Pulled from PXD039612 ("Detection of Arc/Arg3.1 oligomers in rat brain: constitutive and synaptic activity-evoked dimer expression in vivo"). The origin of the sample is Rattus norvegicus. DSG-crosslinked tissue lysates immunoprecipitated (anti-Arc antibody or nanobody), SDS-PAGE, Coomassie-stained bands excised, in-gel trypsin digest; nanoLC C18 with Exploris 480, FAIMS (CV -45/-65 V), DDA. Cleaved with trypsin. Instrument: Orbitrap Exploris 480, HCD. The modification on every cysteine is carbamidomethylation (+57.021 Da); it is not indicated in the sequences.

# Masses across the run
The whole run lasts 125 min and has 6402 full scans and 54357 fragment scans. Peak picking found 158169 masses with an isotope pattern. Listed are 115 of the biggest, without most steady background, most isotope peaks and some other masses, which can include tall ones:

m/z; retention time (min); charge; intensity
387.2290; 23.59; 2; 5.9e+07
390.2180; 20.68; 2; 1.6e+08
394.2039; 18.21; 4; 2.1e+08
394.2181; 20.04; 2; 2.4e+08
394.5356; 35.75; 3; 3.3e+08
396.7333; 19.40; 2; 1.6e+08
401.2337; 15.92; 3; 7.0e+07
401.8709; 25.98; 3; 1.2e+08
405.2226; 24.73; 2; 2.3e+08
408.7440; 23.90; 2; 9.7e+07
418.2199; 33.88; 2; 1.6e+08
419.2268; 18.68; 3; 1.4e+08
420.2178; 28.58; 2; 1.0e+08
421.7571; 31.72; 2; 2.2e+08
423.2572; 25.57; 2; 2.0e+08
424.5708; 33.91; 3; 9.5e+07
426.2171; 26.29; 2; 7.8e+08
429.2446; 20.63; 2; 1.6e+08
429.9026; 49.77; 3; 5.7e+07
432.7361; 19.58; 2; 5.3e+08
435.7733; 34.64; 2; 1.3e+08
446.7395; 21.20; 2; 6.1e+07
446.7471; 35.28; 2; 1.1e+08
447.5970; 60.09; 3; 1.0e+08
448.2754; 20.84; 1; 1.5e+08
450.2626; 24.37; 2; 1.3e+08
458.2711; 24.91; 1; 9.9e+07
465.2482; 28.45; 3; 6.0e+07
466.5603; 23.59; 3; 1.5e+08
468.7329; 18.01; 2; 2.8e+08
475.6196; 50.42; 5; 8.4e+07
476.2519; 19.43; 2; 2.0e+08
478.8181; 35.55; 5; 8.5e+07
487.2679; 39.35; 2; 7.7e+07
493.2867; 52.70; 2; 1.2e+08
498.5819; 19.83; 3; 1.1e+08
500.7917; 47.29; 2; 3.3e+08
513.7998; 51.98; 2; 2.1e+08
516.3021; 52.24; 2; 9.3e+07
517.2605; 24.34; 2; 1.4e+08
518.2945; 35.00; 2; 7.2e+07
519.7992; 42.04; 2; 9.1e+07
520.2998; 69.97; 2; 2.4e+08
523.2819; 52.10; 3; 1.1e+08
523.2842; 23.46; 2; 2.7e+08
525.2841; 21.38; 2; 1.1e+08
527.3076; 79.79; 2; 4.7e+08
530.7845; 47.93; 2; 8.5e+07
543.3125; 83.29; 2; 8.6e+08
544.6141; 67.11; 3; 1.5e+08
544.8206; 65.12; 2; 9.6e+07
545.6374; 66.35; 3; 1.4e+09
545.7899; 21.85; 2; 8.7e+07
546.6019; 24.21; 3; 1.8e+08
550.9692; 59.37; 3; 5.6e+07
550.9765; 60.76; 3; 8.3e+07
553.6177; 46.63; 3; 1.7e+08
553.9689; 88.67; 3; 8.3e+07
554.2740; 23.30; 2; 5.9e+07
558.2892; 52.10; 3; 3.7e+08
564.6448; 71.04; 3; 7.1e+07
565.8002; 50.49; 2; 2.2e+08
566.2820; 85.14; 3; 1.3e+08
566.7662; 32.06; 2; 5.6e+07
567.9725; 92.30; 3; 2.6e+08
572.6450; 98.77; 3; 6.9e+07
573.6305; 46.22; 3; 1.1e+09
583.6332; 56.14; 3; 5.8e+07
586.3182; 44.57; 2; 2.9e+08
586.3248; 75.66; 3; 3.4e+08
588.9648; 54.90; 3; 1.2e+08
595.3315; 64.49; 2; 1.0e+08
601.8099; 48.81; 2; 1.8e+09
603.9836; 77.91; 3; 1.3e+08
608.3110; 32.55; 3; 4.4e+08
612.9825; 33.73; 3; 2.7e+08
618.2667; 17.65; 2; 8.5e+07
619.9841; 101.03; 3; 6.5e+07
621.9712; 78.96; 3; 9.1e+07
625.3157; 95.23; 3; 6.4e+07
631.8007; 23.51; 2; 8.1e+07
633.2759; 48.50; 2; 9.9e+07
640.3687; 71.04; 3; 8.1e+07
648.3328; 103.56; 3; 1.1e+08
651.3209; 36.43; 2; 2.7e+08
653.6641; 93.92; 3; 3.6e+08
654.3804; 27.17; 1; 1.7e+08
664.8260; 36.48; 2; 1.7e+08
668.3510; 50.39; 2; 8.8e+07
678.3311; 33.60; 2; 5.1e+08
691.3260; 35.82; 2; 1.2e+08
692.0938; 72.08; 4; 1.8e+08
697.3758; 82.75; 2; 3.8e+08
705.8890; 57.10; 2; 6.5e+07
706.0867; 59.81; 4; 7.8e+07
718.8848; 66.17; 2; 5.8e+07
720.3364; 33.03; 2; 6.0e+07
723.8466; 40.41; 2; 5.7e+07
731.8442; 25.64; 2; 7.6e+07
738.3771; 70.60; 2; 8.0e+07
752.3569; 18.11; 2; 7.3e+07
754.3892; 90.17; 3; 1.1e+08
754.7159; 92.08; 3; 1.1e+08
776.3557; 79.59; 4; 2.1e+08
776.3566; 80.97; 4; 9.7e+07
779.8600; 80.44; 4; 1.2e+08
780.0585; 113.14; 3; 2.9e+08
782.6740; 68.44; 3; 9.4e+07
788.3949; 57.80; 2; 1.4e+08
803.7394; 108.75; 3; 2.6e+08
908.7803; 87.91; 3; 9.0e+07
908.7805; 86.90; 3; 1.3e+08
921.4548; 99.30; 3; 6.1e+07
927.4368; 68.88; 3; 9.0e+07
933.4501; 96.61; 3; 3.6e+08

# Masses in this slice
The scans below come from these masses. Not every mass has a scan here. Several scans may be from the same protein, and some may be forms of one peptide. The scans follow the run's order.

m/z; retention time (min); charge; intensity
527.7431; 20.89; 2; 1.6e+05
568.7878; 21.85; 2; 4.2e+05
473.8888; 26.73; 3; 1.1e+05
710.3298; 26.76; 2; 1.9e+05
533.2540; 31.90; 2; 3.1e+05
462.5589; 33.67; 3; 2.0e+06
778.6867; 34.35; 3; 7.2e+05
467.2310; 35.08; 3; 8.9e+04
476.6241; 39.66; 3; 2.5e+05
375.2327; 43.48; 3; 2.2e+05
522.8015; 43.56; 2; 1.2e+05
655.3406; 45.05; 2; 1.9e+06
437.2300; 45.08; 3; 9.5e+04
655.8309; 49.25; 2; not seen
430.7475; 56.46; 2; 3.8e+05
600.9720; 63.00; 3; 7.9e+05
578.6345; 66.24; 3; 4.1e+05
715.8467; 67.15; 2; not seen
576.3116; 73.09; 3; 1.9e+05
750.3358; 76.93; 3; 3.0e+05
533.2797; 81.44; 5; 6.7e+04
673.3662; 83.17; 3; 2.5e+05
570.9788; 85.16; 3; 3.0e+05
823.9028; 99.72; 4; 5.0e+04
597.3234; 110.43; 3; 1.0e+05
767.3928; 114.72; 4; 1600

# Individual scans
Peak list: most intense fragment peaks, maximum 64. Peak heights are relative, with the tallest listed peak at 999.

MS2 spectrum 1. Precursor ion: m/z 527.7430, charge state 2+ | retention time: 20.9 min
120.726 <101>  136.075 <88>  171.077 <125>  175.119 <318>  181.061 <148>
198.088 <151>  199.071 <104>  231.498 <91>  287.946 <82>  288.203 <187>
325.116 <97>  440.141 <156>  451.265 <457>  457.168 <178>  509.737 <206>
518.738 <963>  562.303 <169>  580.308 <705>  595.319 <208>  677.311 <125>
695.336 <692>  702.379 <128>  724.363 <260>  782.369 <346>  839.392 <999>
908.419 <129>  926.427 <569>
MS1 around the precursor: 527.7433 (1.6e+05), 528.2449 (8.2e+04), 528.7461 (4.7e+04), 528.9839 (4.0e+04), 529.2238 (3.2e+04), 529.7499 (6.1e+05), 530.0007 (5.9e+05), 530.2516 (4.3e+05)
Ions assigned: 175.12 -> y1 | 288.20 -> y2 | 451.27 -> y3 | 580.31 -> y4 | 695.34 -> y5 | 782.37 -> y6 | 839.39 -> y7 | 926.43 -> y8 | 562.30 -> y4-H2O | 908.42 -> y8-H2O | 198.09 -> b2-H2O | 199.07 -> b2-NH3 | 457.17 -> b5-H2O | 518.74 -> p-H2O 2+ | 136.08 -> immonium Y
Candidates, best first:
* QSGSDEYLR (99%)
From: Spermatogenesis-associated protein 2 (Spata2, Q66HP6)

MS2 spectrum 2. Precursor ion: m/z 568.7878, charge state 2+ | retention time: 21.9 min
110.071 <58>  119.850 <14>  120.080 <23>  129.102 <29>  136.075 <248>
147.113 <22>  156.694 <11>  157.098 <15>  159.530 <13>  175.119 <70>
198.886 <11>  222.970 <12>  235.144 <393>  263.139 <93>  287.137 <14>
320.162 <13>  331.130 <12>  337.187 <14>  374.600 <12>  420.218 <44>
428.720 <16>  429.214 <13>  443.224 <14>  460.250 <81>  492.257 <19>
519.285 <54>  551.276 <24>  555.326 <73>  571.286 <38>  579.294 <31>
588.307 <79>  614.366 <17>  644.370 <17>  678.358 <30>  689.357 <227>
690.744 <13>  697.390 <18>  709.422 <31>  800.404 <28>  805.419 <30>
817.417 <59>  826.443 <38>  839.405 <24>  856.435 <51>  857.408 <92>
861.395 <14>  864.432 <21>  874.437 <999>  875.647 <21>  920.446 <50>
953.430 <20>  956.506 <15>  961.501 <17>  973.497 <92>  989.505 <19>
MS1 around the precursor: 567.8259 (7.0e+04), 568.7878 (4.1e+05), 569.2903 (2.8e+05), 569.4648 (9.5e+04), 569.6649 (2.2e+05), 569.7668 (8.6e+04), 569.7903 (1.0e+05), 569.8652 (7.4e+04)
Ions assigned: 175.12 -> y1 | 460.25 -> y4 | 588.31 -> y5 | 689.36 -> y6 | 817.42 -> y7 | 874.44 -> y8 | 973.50 -> y9 | 263.14 -> b2 | 320.16 -> b3 | 443.22 -> y4-NH3 | 571.29 -> y5-NH3 | 856.44 -> y8-H2O | 857.41 -> y8-NH3 | 428.72 -> y8-H2O 2+ | 429.21 -> y8-NH3 2+ | 235.14 -> a2 | 129.10 -> internal-VG-CO | 157.10 -> internal-VG | 287.14 -> internal-GQT | 136.08 -> immonium Y
Candidates, best first:
* YVGQTQGLDR (99%)
From: Spermatogenesis-associated protein 2 (Spata2, Q66HP6)

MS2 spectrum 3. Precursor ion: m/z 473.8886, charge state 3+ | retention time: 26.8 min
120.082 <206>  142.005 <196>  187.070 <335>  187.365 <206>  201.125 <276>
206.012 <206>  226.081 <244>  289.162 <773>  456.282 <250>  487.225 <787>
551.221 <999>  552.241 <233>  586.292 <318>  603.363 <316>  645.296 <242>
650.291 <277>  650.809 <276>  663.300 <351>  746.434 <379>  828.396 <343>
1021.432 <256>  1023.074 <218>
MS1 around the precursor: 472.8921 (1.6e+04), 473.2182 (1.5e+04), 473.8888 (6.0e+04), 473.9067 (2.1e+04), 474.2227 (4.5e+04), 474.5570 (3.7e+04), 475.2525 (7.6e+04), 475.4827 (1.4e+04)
Ions assigned: 289.16 -> y2 | 551.22 -> y4 | 650.29 -> y5 | 1021.43 -> y8 | 187.07 -> b2 | 487.23 -> y4-CH4SO | 586.29 -> y5-CH4SO | 828.40 -> y7-CH4SO | 552.24 -> y9-NH3 2+
Candidates, best first:
* ADIVENQVM[+15.9949]DNR (90%)
From: Glutathione S-transferase Mu 1 (Gstm1, P04905)

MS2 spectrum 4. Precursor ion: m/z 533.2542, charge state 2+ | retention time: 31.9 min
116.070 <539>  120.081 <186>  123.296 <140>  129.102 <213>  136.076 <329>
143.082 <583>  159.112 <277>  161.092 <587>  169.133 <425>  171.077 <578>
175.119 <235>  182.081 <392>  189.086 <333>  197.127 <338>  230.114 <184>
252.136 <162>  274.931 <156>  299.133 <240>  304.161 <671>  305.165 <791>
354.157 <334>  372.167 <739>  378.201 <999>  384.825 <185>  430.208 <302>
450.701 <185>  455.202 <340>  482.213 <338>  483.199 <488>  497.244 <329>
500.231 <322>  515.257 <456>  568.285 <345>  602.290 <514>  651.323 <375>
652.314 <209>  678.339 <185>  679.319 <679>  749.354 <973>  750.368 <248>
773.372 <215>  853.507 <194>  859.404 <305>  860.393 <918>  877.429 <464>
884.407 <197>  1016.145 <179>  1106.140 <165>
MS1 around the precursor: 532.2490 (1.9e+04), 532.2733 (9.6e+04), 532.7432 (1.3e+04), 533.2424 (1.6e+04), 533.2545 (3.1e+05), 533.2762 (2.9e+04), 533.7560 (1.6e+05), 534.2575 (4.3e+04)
Ions assigned: 182.08 -> y1 | 378.20 -> y3 | 515.26 -> y4 | 602.29 -> y5 | 749.35 -> y6 | 877.43 -> y7 | 189.09 -> b2 | 859.40 -> y7-H2O | 860.39 -> y7-NH3 | 430.21 -> y7-H2O 2+ | 171.08 -> b2-H2O | 299.13 -> b3-H2O | 161.09 -> a2 | 169.13 -> internal-PV-CO | 197.13 -> internal-PV | 230.11 -> internal-TQ | 354.16 -> internal-FSH-H2O | 372.17 -> internal-FSH | 120.08 -> immonium F | 136.08 -> immonium Y
Candidates, best first:
* STQFSHPVY (99%)
From: Spermatogenesis-associated protein 2 (Spata2, Q66HP6)

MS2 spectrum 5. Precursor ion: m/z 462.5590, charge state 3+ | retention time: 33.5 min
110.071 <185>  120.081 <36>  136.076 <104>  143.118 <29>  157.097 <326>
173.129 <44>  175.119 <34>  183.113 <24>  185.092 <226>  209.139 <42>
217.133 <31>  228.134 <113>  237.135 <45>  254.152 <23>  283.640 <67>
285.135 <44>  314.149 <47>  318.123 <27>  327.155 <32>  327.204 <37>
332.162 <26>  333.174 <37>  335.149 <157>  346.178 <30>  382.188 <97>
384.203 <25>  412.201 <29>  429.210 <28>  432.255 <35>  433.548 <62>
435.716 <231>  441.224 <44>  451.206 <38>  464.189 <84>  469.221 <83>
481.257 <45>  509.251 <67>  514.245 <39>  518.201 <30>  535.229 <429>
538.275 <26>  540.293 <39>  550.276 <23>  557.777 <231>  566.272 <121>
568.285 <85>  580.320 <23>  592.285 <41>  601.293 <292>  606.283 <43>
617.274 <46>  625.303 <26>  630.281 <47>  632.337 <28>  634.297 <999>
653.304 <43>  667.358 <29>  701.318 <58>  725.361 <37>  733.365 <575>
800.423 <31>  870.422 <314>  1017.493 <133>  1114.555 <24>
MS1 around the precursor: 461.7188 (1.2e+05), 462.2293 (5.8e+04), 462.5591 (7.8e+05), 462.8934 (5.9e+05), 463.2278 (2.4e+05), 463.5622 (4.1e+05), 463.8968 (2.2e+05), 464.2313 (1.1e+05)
Ions assigned: 175.12 -> y1 | 335.15 -> y2 | 464.19 -> y3 | 535.23 -> y4 | 634.30 -> y5 | 733.37 -> y6 | 870.42 -> y7 | 435.72 -> y7 2+ | 1017.49 -> y8 | 509.25 -> y8 2+ | 1114.56 -> y9 | 557.78 -> y9 2+ | 601.29 -> y10 2+ | 433.55 -> y11 3+ | 185.09 -> b2 | 653.30 -> b6 | 327.16 -> b6 2+ | 606.28 -> b11 2+ | 318.12 -> y2-NH3 | 518.20 -> y4-NH3 | 617.27 -> y5-NH3 | 592.29 -> y10-H2O 2+ | 157.10 -> a2 | 209.14 -> internal-HV-CO | 237.14 -> internal-HV | 285.14 -> internal-FH | 314.15 -> internal-SPF-H2O | 332.16 -> internal-SPF | 382.19 -> internal-PFH | 384.20 -> internal-FHV | 429.21 -> internal-PSPF | 469.22 -> internal-SPFH | 481.26 -> internal-PFHV | 566.27 -> internal-PSPFH | 580.32 -> internal-PFHVV | 110.07 -> immonium H | 120.08 -> immonium F
Candidates, best first:
* SPSPFHVVAECR (99%)
From: Aspartyl aminopeptidase (Dnpep, A6JW17)

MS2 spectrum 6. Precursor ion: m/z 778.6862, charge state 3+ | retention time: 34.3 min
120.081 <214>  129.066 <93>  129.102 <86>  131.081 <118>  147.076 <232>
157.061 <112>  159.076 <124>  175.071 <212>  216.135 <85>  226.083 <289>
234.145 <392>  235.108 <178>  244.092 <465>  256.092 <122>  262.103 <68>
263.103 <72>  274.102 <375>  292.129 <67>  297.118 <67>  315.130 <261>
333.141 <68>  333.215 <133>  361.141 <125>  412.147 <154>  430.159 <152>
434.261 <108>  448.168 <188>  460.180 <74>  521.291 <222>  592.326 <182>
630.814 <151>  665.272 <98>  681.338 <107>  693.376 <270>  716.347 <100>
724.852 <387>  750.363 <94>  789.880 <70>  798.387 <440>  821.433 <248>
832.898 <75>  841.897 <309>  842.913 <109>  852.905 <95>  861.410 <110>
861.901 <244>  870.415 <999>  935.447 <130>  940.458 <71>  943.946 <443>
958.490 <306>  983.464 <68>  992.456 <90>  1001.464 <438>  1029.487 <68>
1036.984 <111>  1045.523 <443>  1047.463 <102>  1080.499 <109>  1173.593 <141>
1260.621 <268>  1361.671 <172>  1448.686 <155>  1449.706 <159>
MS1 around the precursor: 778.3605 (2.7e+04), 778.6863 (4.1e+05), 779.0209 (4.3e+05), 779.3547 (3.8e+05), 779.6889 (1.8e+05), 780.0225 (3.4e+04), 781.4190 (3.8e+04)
Ions assigned: 234.15 -> y2 | 333.22 -> y3 | 434.26 -> y4 | 521.29 -> y5 | 592.33 -> y6 | 693.38 -> y7 | 821.43 -> y8 | 958.49 -> y9 | 1045.52 -> y10 | 1173.59 -> y11 | 1260.62 -> y12 | 630.81 -> y12 2+ | 1361.67 -> y13 | 681.34 -> y13 2+ | 1448.69 -> y14 | 724.85 -> y14 2+ | 798.39 -> y15 2+ | 841.90 -> y16 2+ | 870.42 -> y17 2+ | 943.95 -> y18 2+ | 1001.46 -> y19 2+ | 1036.98 -> y20 2+ | 1080.50 -> y21 2+ | 175.07 -> b2 | 262.10 -> b3 | 333.14 -> b4 | 448.17 -> b5 | 129.10 -> y1-H2O | 216.14 -> y2-H2O | 716.35 -> y14-NH3 2+ | 789.88 -> y15-NH3 2+ | 832.90 -> y16-H2O 2+ | 861.41 -> y17-H2O 2+ | 861.90 -> y17-NH3 2+ | 935.45 -> y18-NH3 2+ | 992.46 -> y19-H2O 2+ | 157.06 -> b2-H2O | 244.09 -> b3-H2O | 315.13 -> b4-H2O | 430.16 -> b5-H2O | 147.08 -> a2 | 131.08 -> internal-SA-CO | 159.08 -> internal-SA | 235.11 -> internal-SF | 256.09 -> internal-SAD-H2O | 263.10 -> internal-DF | 274.10 -> internal-SAD | 292.13 -> internal-FGS | 120.08 -> immonium F
Candidates, best first:
* SSSADFGSFSTSQSHQTASTVSK (99%)
From: Arf-GAP domain and FG repeat-containing protein 1 (Agfg1, Q4KLH5)

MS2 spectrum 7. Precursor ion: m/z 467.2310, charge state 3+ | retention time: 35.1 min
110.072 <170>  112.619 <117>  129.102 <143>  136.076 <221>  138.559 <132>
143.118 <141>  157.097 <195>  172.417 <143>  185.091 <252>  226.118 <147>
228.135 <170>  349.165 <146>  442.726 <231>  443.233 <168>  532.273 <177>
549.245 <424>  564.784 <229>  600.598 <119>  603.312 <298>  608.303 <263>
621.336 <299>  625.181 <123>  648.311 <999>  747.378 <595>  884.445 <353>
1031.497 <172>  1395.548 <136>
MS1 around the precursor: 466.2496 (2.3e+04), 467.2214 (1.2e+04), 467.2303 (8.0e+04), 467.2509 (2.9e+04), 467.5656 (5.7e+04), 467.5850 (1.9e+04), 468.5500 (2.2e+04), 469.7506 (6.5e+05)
Compared with scan 5, the neutral mass is about 14.02 Da heavier. Recurring here: scan 5's b2. Shifted by that mass: that scan's y2 to 349.17, y4 to 549.25, y5 to 648.31, y6 to 747.38, y7 to 884.45.
Ions assigned: 349.17 -> y2 | 549.25 -> y4 | 648.31 -> y5 | 747.38 -> y6 | 884.45 -> y7 | 442.73 -> y7 2+ | 1031.50 -> y8 | 564.78 -> y9 2+ | 608.30 -> y10 2+ | 185.09 -> b2 | 157.10 -> a2 | 110.07 -> immonium H
Candidates, best first:
* SPSPFHVVAECR[+14.0157] (70%)
* SPSPFHVVAE[+14.0157]CR (15%)
Localization is not certain.
From: Aspartyl aminopeptidase (Dnpep, A6JW17)

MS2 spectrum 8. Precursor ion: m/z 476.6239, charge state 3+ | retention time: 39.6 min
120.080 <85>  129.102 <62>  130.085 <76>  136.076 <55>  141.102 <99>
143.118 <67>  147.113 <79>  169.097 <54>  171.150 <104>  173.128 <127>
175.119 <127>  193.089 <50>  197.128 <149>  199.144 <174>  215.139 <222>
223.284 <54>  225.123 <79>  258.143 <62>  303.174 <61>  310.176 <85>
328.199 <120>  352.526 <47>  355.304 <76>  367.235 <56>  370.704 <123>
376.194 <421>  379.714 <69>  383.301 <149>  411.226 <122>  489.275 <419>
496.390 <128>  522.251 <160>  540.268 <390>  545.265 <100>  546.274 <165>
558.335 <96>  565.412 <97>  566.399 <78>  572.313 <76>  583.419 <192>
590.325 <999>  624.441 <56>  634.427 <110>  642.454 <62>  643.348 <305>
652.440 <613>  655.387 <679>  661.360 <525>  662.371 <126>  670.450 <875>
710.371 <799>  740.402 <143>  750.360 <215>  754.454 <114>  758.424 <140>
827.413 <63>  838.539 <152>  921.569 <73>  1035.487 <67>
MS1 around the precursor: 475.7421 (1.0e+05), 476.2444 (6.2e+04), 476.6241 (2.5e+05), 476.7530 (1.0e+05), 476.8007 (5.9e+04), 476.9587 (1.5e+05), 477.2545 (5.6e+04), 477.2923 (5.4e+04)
Ions assigned: no ion series assigned
Candidates, best first: no confident match

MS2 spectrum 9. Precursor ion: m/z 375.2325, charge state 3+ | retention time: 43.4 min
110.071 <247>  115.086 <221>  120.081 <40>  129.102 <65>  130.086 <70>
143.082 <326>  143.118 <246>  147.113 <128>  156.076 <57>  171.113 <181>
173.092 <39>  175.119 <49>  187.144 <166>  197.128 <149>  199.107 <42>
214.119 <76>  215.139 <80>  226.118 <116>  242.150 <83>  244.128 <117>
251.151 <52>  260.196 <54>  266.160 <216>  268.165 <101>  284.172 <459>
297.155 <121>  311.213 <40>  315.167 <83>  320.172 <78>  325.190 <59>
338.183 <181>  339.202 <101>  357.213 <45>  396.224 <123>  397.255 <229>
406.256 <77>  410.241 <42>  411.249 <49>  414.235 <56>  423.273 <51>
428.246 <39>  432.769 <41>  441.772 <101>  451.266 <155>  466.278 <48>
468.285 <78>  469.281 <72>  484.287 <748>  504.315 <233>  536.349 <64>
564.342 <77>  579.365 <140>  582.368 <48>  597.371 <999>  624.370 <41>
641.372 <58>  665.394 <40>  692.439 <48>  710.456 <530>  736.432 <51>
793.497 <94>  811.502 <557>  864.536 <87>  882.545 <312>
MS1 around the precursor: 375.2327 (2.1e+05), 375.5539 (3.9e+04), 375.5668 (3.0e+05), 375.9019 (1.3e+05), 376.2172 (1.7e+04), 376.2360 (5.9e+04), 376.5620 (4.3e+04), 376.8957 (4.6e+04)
Ions assigned: 147.11 -> y1 | 284.17 -> y2 | 397.26 -> y3 | 484.29 -> y4 | 597.37 -> y5 | 710.46 -> y6 | 811.50 -> y7 | 406.26 -> y7 2+ | 882.55 -> y8 | 441.77 -> y8 2+ | 171.11 -> b2 | 242.15 -> b3 | 414.24 -> b5 | 129.10 -> y1-H2O | 130.09 -> y1-NH3 | 266.16 -> y2-H2O | 466.28 -> y4-H2O | 579.37 -> y5-H2O | 692.44 -> y6-H2O | 793.50 -> y7-H2O | 864.54 -> y8-H2O | 432.77 -> y8-H2O 2+ | 468.29 -> y9-H2O 2+ | 396.22 -> b5-H2O | 143.12 -> a2 | 115.09 -> internal-AA-CO | 143.08 -> internal-AA | 173.09 -> internal-AT | 187.14 -> internal-TL-CO | 197.13 -> internal-TL-H2O | 214.12 -> internal-AAA | 215.14 -> internal-TL | 226.12 -> internal-AAT-H2O | 244.13 -> internal-AAT | 251.15 -> internal-LH | 315.17 -> internal-AAAT | 320.17 -> internal-SLH-H2O | 338.18 -> internal-SLH | 357.21 -> internal-AATL | 451.27 -> internal-LSLH | 110.07 -> immonium H
Candidates, best first:
* VAAATLLSLHK (99%)
From: Spermatogenesis-associated protein 2 (Spata2, Q66HP6)

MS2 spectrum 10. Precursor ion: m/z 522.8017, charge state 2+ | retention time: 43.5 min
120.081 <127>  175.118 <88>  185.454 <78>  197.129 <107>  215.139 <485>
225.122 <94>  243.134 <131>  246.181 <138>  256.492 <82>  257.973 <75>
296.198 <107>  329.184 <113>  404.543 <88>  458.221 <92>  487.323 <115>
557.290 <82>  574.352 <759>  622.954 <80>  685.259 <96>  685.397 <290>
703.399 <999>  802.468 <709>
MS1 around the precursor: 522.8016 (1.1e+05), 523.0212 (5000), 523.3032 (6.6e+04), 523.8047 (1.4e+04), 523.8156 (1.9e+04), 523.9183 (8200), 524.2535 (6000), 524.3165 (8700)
Ions assigned: 246.18 -> y2 | 487.32 -> y4 | 574.35 -> y5 | 703.40 -> y6 | 802.47 -> y7 | 243.13 -> b2 | 225.12 -> b2-H2O | 215.14 -> a2 | 329.18 -> internal-SLQ | 458.22 -> internal-ESLQ
Candidates, best first:
* ELVESLQVK (99%)
From: Spermatogenesis-associated protein 2 (Spata2, Q66HP6)

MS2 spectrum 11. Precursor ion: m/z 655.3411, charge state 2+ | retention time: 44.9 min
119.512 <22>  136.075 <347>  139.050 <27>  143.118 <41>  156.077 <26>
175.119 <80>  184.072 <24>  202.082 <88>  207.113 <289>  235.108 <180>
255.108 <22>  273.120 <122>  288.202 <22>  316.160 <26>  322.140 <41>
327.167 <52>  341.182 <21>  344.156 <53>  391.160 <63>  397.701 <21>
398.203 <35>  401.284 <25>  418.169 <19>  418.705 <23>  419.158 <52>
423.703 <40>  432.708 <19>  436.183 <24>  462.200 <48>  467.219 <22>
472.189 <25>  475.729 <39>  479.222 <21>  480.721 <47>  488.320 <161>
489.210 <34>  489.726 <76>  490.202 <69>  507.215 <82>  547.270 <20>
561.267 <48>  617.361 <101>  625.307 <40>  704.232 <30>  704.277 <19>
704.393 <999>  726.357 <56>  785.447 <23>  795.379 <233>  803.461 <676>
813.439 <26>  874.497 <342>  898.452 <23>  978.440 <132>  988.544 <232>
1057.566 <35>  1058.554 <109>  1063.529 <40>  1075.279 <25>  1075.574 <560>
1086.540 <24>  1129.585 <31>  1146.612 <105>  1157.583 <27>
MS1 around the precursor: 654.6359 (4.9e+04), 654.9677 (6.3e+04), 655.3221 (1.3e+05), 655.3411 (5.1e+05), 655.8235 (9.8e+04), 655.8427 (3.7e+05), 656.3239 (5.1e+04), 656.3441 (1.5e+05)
Ions assigned: 175.12 -> y1 | 288.20 -> y2 | 401.28 -> y3 | 488.32 -> y4 | 617.36 -> y5 | 704.39 -> y6 | 803.46 -> y7 | 874.50 -> y8 | 988.54 -> y9 | 1075.57 -> y10 | 1146.61 -> y11 | 235.11 -> b2 | 322.14 -> b3 | 436.18 -> b4 | 507.22 -> b5 | 785.45 -> y7-H2O | 1057.57 -> y10-H2O | 1058.55 -> y10-NH3 | 1129.59 -> y11-NH3 | 418.17 -> b4-H2O | 419.16 -> b4-NH3 | 489.21 -> b5-H2O | 207.11 -> a2 | 479.22 -> a5 | 184.07 -> internal-SN-H2O | 202.08 -> internal-SN | 255.11 -> internal-ASN-H2O | 273.12 -> internal-ASN | 344.16 -> internal-ASNA | 136.08 -> immonium Y
Candidates, best first:
* YASNAVSESLIR (99%)
From: Aspartyl aminopeptidase (Dnpep, A6JW17)

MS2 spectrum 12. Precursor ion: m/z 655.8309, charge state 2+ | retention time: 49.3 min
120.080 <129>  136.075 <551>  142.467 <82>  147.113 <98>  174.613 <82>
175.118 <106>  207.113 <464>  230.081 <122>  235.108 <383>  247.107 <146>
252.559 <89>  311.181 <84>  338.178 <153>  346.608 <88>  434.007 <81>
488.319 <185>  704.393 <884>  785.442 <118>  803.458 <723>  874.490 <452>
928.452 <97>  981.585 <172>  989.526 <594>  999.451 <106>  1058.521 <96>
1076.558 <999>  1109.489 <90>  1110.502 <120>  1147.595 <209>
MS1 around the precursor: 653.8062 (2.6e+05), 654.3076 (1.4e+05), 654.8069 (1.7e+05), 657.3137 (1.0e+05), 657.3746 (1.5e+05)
Relative to scan 11, the neutral mass is about 0.98 Da heavier. Recurring here: that scan's b2, y1, y4, y6 and y7. Shifted by that mass: scan 11's y9 to 989.53, y10 to 1076.56, y11 to 1147.60.
Ions assigned: 175.12 -> y1 | 488.32 -> y4 | 704.39 -> y6 | 803.46 -> y7 | 989.53 -> y9 | 1076.56 -> y10 | 1147.60 -> y11 | 235.11 -> b2 | 207.11 -> a2 | 136.08 -> immonium Y
Candidates, best first:
* YASN[+0.9840]AVSESLIR (99%)
From: Aspartyl aminopeptidase (Dnpep, A6JW17)

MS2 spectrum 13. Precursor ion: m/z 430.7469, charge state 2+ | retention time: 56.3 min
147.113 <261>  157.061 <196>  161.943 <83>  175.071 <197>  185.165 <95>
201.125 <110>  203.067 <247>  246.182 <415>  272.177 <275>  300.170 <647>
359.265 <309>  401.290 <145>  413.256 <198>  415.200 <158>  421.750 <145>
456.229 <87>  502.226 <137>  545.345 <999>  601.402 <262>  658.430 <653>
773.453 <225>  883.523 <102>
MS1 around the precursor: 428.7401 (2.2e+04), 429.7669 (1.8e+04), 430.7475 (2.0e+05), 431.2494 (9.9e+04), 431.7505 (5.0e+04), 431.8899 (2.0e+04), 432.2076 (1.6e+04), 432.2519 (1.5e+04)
Ions assigned: 147.11 -> y1 | 246.18 -> y2 | 359.27 -> y3 | 545.35 -> y4 | 658.43 -> y5 | 773.45 -> y6 | 203.07 -> b2 | 502.23 -> b4 | 175.07 -> a2 | 272.18 -> internal-IW-CO | 300.17 -> internal-IW | 413.26 -> internal-IWL | 415.20 -> internal-DIW
Candidates, best first:
* SDIWLVK (99%)
From: Spermatogenesis-associated protein 2 (Spata2, Q66HP6)

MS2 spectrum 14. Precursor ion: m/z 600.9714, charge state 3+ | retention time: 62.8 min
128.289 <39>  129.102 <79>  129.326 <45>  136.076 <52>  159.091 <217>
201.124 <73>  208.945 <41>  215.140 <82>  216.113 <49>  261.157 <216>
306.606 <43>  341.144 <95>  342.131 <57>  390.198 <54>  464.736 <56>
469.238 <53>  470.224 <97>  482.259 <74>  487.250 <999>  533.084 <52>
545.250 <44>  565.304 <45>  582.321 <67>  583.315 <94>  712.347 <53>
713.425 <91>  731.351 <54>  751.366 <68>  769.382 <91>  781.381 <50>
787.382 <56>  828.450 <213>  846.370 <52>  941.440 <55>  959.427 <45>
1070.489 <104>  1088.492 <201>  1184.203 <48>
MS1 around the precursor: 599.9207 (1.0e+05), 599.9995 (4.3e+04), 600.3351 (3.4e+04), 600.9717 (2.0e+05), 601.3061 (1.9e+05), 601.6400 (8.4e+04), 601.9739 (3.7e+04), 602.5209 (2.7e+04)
Ions assigned: 261.16 -> y2 | 390.20 -> y3 | 487.25 -> y4 | 713.43 -> y6 | 828.45 -> y7 | 787.38 -> b7 | 1088.49 -> b9 | 129.10 -> y1-H2O | 469.24 -> y4-H2O | 470.22 -> y4-NH3 | 582.32 -> y5-H2O | 482.26 -> b4-H2O | 583.32 -> b5-H2O | 712.35 -> b6-H2O | 769.38 -> b7-H2O | 1070.49 -> b9-H2O | 215.14 -> a2 | 341.14 -> internal-PEN | 159.09 -> immonium W
Candidates, best first:
* ELKETEGWDILPENK (90%)
From: Aspartyl aminopeptidase (Dnpep, A6JW17)

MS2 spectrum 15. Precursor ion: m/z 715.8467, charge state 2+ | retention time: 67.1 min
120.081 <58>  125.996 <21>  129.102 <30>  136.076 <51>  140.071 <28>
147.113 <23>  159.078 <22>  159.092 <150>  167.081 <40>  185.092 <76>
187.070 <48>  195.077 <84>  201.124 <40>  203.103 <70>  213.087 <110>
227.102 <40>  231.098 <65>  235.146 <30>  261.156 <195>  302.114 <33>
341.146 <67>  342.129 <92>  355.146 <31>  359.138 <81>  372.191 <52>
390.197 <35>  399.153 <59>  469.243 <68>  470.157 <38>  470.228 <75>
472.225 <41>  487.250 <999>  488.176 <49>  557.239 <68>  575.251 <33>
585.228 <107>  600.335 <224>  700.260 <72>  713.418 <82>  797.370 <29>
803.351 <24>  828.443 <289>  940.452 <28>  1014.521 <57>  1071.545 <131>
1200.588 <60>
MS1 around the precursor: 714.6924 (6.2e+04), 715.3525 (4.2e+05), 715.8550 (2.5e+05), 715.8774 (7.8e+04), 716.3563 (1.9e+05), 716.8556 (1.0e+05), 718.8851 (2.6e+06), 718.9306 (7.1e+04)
Against scan 14, this peptide measures about 370.21 Da lighter. Recurring here: that scan's y2, y3, y4, y6 and y7.
Ions assigned: 147.11 -> y1 | 261.16 -> y2 | 390.20 -> y3 | 487.25 -> y4 | 600.34 -> y5 | 713.42 -> y6 | 828.44 -> y7 | 1014.52 -> y8 | 1071.55 -> y9 | 1200.59 -> y10 | 231.10 -> b2 | 129.10 -> y1-H2O | 372.19 -> y3-H2O | 469.24 -> y4-H2O | 470.23 -> y4-NH3 | 213.09 -> b2-H2O | 342.13 -> b3-H2O | 399.15 -> b4-H2O | 585.23 -> b5-H2O | 700.26 -> b6-H2O | 203.10 -> a2 | 187.07 -> internal-EG | 227.10 -> internal-PE | 302.11 -> internal-WD | 341.15 -> internal-PEN | 488.18 -> internal-EGWD | 159.09 -> immonium W
Candidates, best first:
* ETEGWDILPENK (99%)
From: Aspartyl aminopeptidase (Dnpep, A6JW17)

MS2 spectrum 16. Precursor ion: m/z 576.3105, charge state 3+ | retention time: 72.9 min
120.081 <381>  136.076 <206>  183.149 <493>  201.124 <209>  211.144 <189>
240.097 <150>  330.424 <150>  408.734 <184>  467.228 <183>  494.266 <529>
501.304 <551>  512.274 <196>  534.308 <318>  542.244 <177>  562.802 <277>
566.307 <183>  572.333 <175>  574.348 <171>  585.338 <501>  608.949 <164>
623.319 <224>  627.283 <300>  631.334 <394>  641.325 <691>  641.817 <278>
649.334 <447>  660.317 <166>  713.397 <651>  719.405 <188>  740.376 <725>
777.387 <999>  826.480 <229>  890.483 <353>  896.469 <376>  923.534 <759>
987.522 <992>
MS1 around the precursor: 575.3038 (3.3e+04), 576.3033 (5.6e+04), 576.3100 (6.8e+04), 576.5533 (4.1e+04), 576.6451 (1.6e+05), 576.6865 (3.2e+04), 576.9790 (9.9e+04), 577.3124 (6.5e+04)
Ions assigned: 534.31 -> y4 | 649.33 -> y5 | 777.39 -> y6 | 890.48 -> y7 | 987.52 -> y8 | 494.27 -> y8 2+ | 641.33 -> b7 | 585.34 -> y5-CH4SO | 631.33 -> y5-H2O | 713.40 -> y6-CH4SO | 826.48 -> y7-CH4SO | 923.53 -> y8-CH4SO | 467.23 -> b5-H2O | 623.32 -> b7-H2O | 201.12 -> a2 | 183.15 -> internal-PL-CO | 211.14 -> internal-PL
Candidates, best first:
* EVAGQVGVPLQDLM[+15.9949]VR (90%)
From: Aspartyl aminopeptidase (Dnpep, A6JW17)

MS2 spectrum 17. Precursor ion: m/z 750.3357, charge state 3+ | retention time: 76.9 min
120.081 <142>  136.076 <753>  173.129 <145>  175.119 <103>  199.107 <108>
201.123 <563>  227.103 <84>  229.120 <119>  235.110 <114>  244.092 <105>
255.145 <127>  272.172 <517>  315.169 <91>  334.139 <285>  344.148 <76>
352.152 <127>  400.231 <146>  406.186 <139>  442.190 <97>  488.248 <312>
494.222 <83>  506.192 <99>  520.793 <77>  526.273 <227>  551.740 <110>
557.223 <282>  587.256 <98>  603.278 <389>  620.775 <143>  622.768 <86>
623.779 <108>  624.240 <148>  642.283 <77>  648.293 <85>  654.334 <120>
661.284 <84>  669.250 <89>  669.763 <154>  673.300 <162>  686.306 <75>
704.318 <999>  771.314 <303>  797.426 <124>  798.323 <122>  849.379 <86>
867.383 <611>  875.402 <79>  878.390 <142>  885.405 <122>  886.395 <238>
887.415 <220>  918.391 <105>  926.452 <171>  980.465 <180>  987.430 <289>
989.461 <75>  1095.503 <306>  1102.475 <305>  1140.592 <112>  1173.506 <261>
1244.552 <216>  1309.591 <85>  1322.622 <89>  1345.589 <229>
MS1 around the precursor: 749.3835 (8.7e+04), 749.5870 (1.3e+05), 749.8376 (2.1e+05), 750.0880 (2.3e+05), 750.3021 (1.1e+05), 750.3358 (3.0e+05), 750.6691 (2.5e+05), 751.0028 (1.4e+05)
Ions assigned: 175.12 -> y1 | 272.17 -> y2 | 488.25 -> y4 | 603.28 -> y5 | 704.32 -> y6 | 867.38 -> y7 | 980.47 -> y8 | 1095.50 -> y9 | 1309.59 -> y11 | 352.15 -> b3 | 255.15 -> y2-NH3 | 686.31 -> y6-H2O | 344.15 -> y6-NH3 2+ | 849.38 -> y7-H2O | 334.14 -> b3-H2O | 199.11 -> internal-PT | 201.12 -> internal-DL-CO | 227.10 -> internal-EP | 229.12 -> internal-DL | 244.09 -> internal-QD | 557.22 -> internal-PTQDD | 120.08 -> immonium F | 136.08 -> immonium Y
Candidates, best first:
* STYFPTQDDVDLYTDSEPR (99%)
From: Spermatogenesis-associated protein 2 (Spata2, Q66HP6)

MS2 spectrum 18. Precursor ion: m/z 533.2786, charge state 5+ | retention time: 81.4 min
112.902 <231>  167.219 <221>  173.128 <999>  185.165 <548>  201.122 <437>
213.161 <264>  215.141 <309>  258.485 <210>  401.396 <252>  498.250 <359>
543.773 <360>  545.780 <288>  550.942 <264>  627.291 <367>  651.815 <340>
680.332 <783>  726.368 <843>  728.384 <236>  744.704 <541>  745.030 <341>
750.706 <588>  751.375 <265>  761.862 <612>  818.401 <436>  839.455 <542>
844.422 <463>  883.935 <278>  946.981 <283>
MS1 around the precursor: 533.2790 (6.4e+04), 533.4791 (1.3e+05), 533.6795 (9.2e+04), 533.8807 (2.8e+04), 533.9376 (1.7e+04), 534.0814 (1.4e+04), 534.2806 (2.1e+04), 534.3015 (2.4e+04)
Ions assigned: 498.25 -> y3 | 627.29 -> y4 | 726.37 -> y5 | 839.46 -> y6 | 545.78 -> y8 2+ | 651.82 -> y10 2+ | 680.33 -> y11 2+ | 761.86 -> y12 2+ | 818.40 -> y13 2+ | 946.98 -> y15 2+ | 750.71 -> y18 3+ | 201.12 -> b2 | 173.13 -> a2 | 185.17 -> internal-LV-CO | 213.16 -> internal-LV
Candidates, best first:
* SLVIELDKELYGPDNHLVEWHR (99%)
From: SWI/SNF-related matrix-associated actin-dependent regulator of chromatin subfamily D member 2 (Smarcd2, O54772)

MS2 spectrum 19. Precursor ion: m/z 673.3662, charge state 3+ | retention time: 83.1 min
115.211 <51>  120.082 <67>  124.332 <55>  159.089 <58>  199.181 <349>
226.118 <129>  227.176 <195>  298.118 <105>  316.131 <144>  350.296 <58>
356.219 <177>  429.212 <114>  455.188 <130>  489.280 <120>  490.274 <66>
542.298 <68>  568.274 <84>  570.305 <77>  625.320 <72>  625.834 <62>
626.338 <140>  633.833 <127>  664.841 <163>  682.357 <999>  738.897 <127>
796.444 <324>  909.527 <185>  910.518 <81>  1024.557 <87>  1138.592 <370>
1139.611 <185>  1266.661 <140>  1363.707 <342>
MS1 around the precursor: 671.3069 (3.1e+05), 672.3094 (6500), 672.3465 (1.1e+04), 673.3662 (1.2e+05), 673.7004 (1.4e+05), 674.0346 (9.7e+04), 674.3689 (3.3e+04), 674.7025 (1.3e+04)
Ions assigned: 489.28 -> y4 | 626.34 -> y5 | 796.44 -> y7 | 909.53 -> y8 | 1024.56 -> y9 | 1138.59 -> y10 | 1266.66 -> y11 | 633.83 -> y11 2+ | 1363.71 -> y12 | 682.36 -> y12 2+ | 738.90 -> y13 2+ | 227.18 -> b2 | 356.22 -> b3 | 542.30 -> b4 | 625.32 -> y11-NH3 2+ | 199.18 -> a2 | 226.12 -> internal-PQ | 298.12 -> internal-EW-H2O | 316.13 -> internal-EW | 429.21 -> internal-IEW | 455.19 -> internal-PQND | 568.27 -> internal-PQNDL | 159.09 -> immonium W
Candidates, best first:
* LIEWLPQNDLLGHSNIR (99%)
From: 2-hydroxyacylsphingosine 1-beta-galactosyltransferase (Ugt8, Q09426)

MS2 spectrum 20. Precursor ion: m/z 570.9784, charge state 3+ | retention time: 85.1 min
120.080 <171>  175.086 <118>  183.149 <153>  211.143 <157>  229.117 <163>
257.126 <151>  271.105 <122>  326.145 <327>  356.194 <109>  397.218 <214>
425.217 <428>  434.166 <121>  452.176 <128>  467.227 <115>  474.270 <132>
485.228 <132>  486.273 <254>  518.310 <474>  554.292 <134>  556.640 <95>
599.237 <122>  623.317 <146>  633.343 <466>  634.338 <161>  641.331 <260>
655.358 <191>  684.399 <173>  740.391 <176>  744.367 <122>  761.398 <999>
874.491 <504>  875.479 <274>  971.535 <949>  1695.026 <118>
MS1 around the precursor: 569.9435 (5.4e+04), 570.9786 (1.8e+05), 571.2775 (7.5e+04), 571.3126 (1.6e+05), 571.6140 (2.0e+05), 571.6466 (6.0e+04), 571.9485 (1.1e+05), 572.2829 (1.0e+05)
Relative to scan 16, this peptide measures about 16.00 Da lighter. The peaks in common include scan 16's b7. Moved by the same mass: that scan's y4 to 518.31, y5 to 633.34, y6 to 761.40, y7 to 874.49, y8 to 971.54.
Ions assigned: 518.31 -> y4 | 633.34 -> y5 | 761.40 -> y6 | 874.49 -> y7 | 971.54 -> y8 | 486.27 -> y8 2+ | 229.12 -> b2 | 485.23 -> b5 | 641.33 -> b7 | 740.39 -> b8 | 744.37 -> y6-NH3 | 467.23 -> b5-H2O | 623.32 -> b7-H2O | 183.15 -> internal-PL-CO | 211.14 -> internal-PL | 257.13 -> internal-AGQ | 356.19 -> internal-VAGQ
Candidates, best first:
* EVAGQVGVPLQDLMVR (99%)
From: Aspartyl aminopeptidase (Dnpep, A6JW17)

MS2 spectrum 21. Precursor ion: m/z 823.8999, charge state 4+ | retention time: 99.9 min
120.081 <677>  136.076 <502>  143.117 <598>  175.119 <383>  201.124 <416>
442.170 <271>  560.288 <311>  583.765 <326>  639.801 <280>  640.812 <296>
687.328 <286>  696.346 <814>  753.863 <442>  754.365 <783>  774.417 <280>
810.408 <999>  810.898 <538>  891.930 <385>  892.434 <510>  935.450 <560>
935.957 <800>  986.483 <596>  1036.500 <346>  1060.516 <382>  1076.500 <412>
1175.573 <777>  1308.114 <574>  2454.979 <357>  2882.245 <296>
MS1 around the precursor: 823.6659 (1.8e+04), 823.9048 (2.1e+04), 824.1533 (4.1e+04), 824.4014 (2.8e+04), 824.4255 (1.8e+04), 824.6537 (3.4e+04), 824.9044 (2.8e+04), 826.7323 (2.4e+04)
Ions assigned: 175.12 -> y1 | 560.29 -> y4 | 639.80 -> y10 2+ | 696.35 -> y11 2+ | 753.86 -> y12 2+ | 810.41 -> y13 2+ | 891.93 -> y14 2+ | 935.45 -> y15 2+ | 1308.11 -> y22 2+ | 1076.50 -> b10 | 1175.57 -> b11 | 143.12 -> a2 | 120.08 -> immonium F | 136.08 -> immonium Y | 754.37 -> y12 2+ isotope | 892.43 -> y14 2+ isotope | 935.96 -> y15 2+ isotope
Candidates, best first:
* AVQEIHPGDEVFTSYIDLLYPTEDRNDR (90%)
From: N-lysine methyltransferase SMYD2 (Smyd2, Q7M6Z3)

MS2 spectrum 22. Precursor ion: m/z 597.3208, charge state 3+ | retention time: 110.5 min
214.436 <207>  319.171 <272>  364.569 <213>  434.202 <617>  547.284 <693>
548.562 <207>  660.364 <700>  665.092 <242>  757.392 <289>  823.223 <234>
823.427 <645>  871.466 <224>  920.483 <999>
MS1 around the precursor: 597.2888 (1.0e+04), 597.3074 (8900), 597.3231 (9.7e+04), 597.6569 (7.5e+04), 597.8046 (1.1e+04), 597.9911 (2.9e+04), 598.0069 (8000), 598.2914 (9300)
Ions assigned: 319.17 -> y3 | 434.20 -> y4 | 547.28 -> y5 | 660.36 -> y6 | 823.43 -> y7 | 920.48 -> y8 | 757.39 -> b7
Candidates, best first:
* LGLDFPNLPYLIDGSR (90%)
From: Glutathione S-transferase Mu 1 (Gstm1, P04905)

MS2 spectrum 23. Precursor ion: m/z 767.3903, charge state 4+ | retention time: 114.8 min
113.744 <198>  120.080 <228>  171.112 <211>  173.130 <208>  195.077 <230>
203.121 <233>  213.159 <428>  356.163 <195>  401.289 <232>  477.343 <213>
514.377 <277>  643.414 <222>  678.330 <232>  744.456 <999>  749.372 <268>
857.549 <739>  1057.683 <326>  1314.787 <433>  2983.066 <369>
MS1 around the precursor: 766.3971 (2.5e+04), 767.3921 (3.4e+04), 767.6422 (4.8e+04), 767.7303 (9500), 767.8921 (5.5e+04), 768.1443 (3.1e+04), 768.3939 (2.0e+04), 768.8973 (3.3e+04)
Ions assigned: 401.29 -> y3 | 514.38 -> y4 | 643.41 -> y5 | 744.46 -> y6 | 857.55 -> y7 | 203.12 -> a2
Candidates, best first:
* MVTLYDNEEVGSESAQGAQSLLTELILR (60%)
* another sequence or form (40%)
From: Aspartyl aminopeptidase (Dnpep, A6JW17), if the peptide is right

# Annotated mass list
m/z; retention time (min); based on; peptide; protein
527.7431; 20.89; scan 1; QSGSDEYLR; Spata2
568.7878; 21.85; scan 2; YVGQTQGLDR; Spata2
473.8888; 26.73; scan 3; ADIVENQVM[+15.9949]DNR; Gstm1
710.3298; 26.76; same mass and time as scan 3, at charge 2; ADIVENQVM[+15.9949]DNR; Gstm1
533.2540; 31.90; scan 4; STQFSHPVY; Spata2
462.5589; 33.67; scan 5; SPSPFHVVAECR; Dnpep
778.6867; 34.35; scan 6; SSSADFGSFSTSQSHQTASTVSK; Agfg1
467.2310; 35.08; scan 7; SPSPFHVVAECR[+14.0157] (site uncertain); Dnpep
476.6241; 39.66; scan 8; unassigned; -
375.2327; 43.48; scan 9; VAAATLLSLHK; Spata2
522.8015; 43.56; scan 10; ELVESLQVK; Spata2
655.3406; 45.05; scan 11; YASNAVSESLIR; Dnpep
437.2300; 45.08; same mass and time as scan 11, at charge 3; YASNAVSESLIR; Dnpep
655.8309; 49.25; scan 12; YASN[+0.9840]AVSESLIR; Dnpep
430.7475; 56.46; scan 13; SDIWLVK; Spata2
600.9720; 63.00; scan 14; ELKETEGWDILPENK; Dnpep
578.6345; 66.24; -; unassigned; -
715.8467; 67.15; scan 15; ETEGWDILPENK; Dnpep
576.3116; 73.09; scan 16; EVAGQVGVPLQDLM[+15.9949]VR; Dnpep
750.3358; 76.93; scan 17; STYFPTQDDVDLYTDSEPR; Spata2
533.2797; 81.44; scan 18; SLVIELDKELYGPDNHLVEWHR; Smarcd2
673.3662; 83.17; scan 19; LIEWLPQNDLLGHSNIR; Ugt8
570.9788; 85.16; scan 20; EVAGQVGVPLQDLMVR; Dnpep
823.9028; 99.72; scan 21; AVQEIHPGDEVFTSYIDLLYPTEDRNDR; Smyd2
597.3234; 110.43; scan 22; LGLDFPNLPYLIDGSR; Gstm1
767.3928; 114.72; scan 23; MVTLYDNEEVGSESAQGAQSLLTELILR (uncertain); Dnpep, if the peptide is right

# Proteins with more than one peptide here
- Scans 1, 2, 4, 9, 10, 13 and 17: 7 peptides of Spermatogenesis-associated protein 2 (Spata2, Q66HP6). These scans cover residues 28-47, 145-153, 319-337, 348-354, 424-433 and 502-510 of its 511 residues.
- Scans 3 and 22: 2 peptides of Glutathione S-transferase Mu 1 (Gstm1, P04905). These scans cover residues 53-68 and 97-108 of its 218 residues.
- Scans 5, 7, 11, 12, 14, 15, 16 and 20: 5 peptides of Aspartyl aminopeptidase (Dnpep, A6JW17). These scans cover residues 33-44, 54-68 and 386-413 of its 480 residues. Scan 23 may belong here too.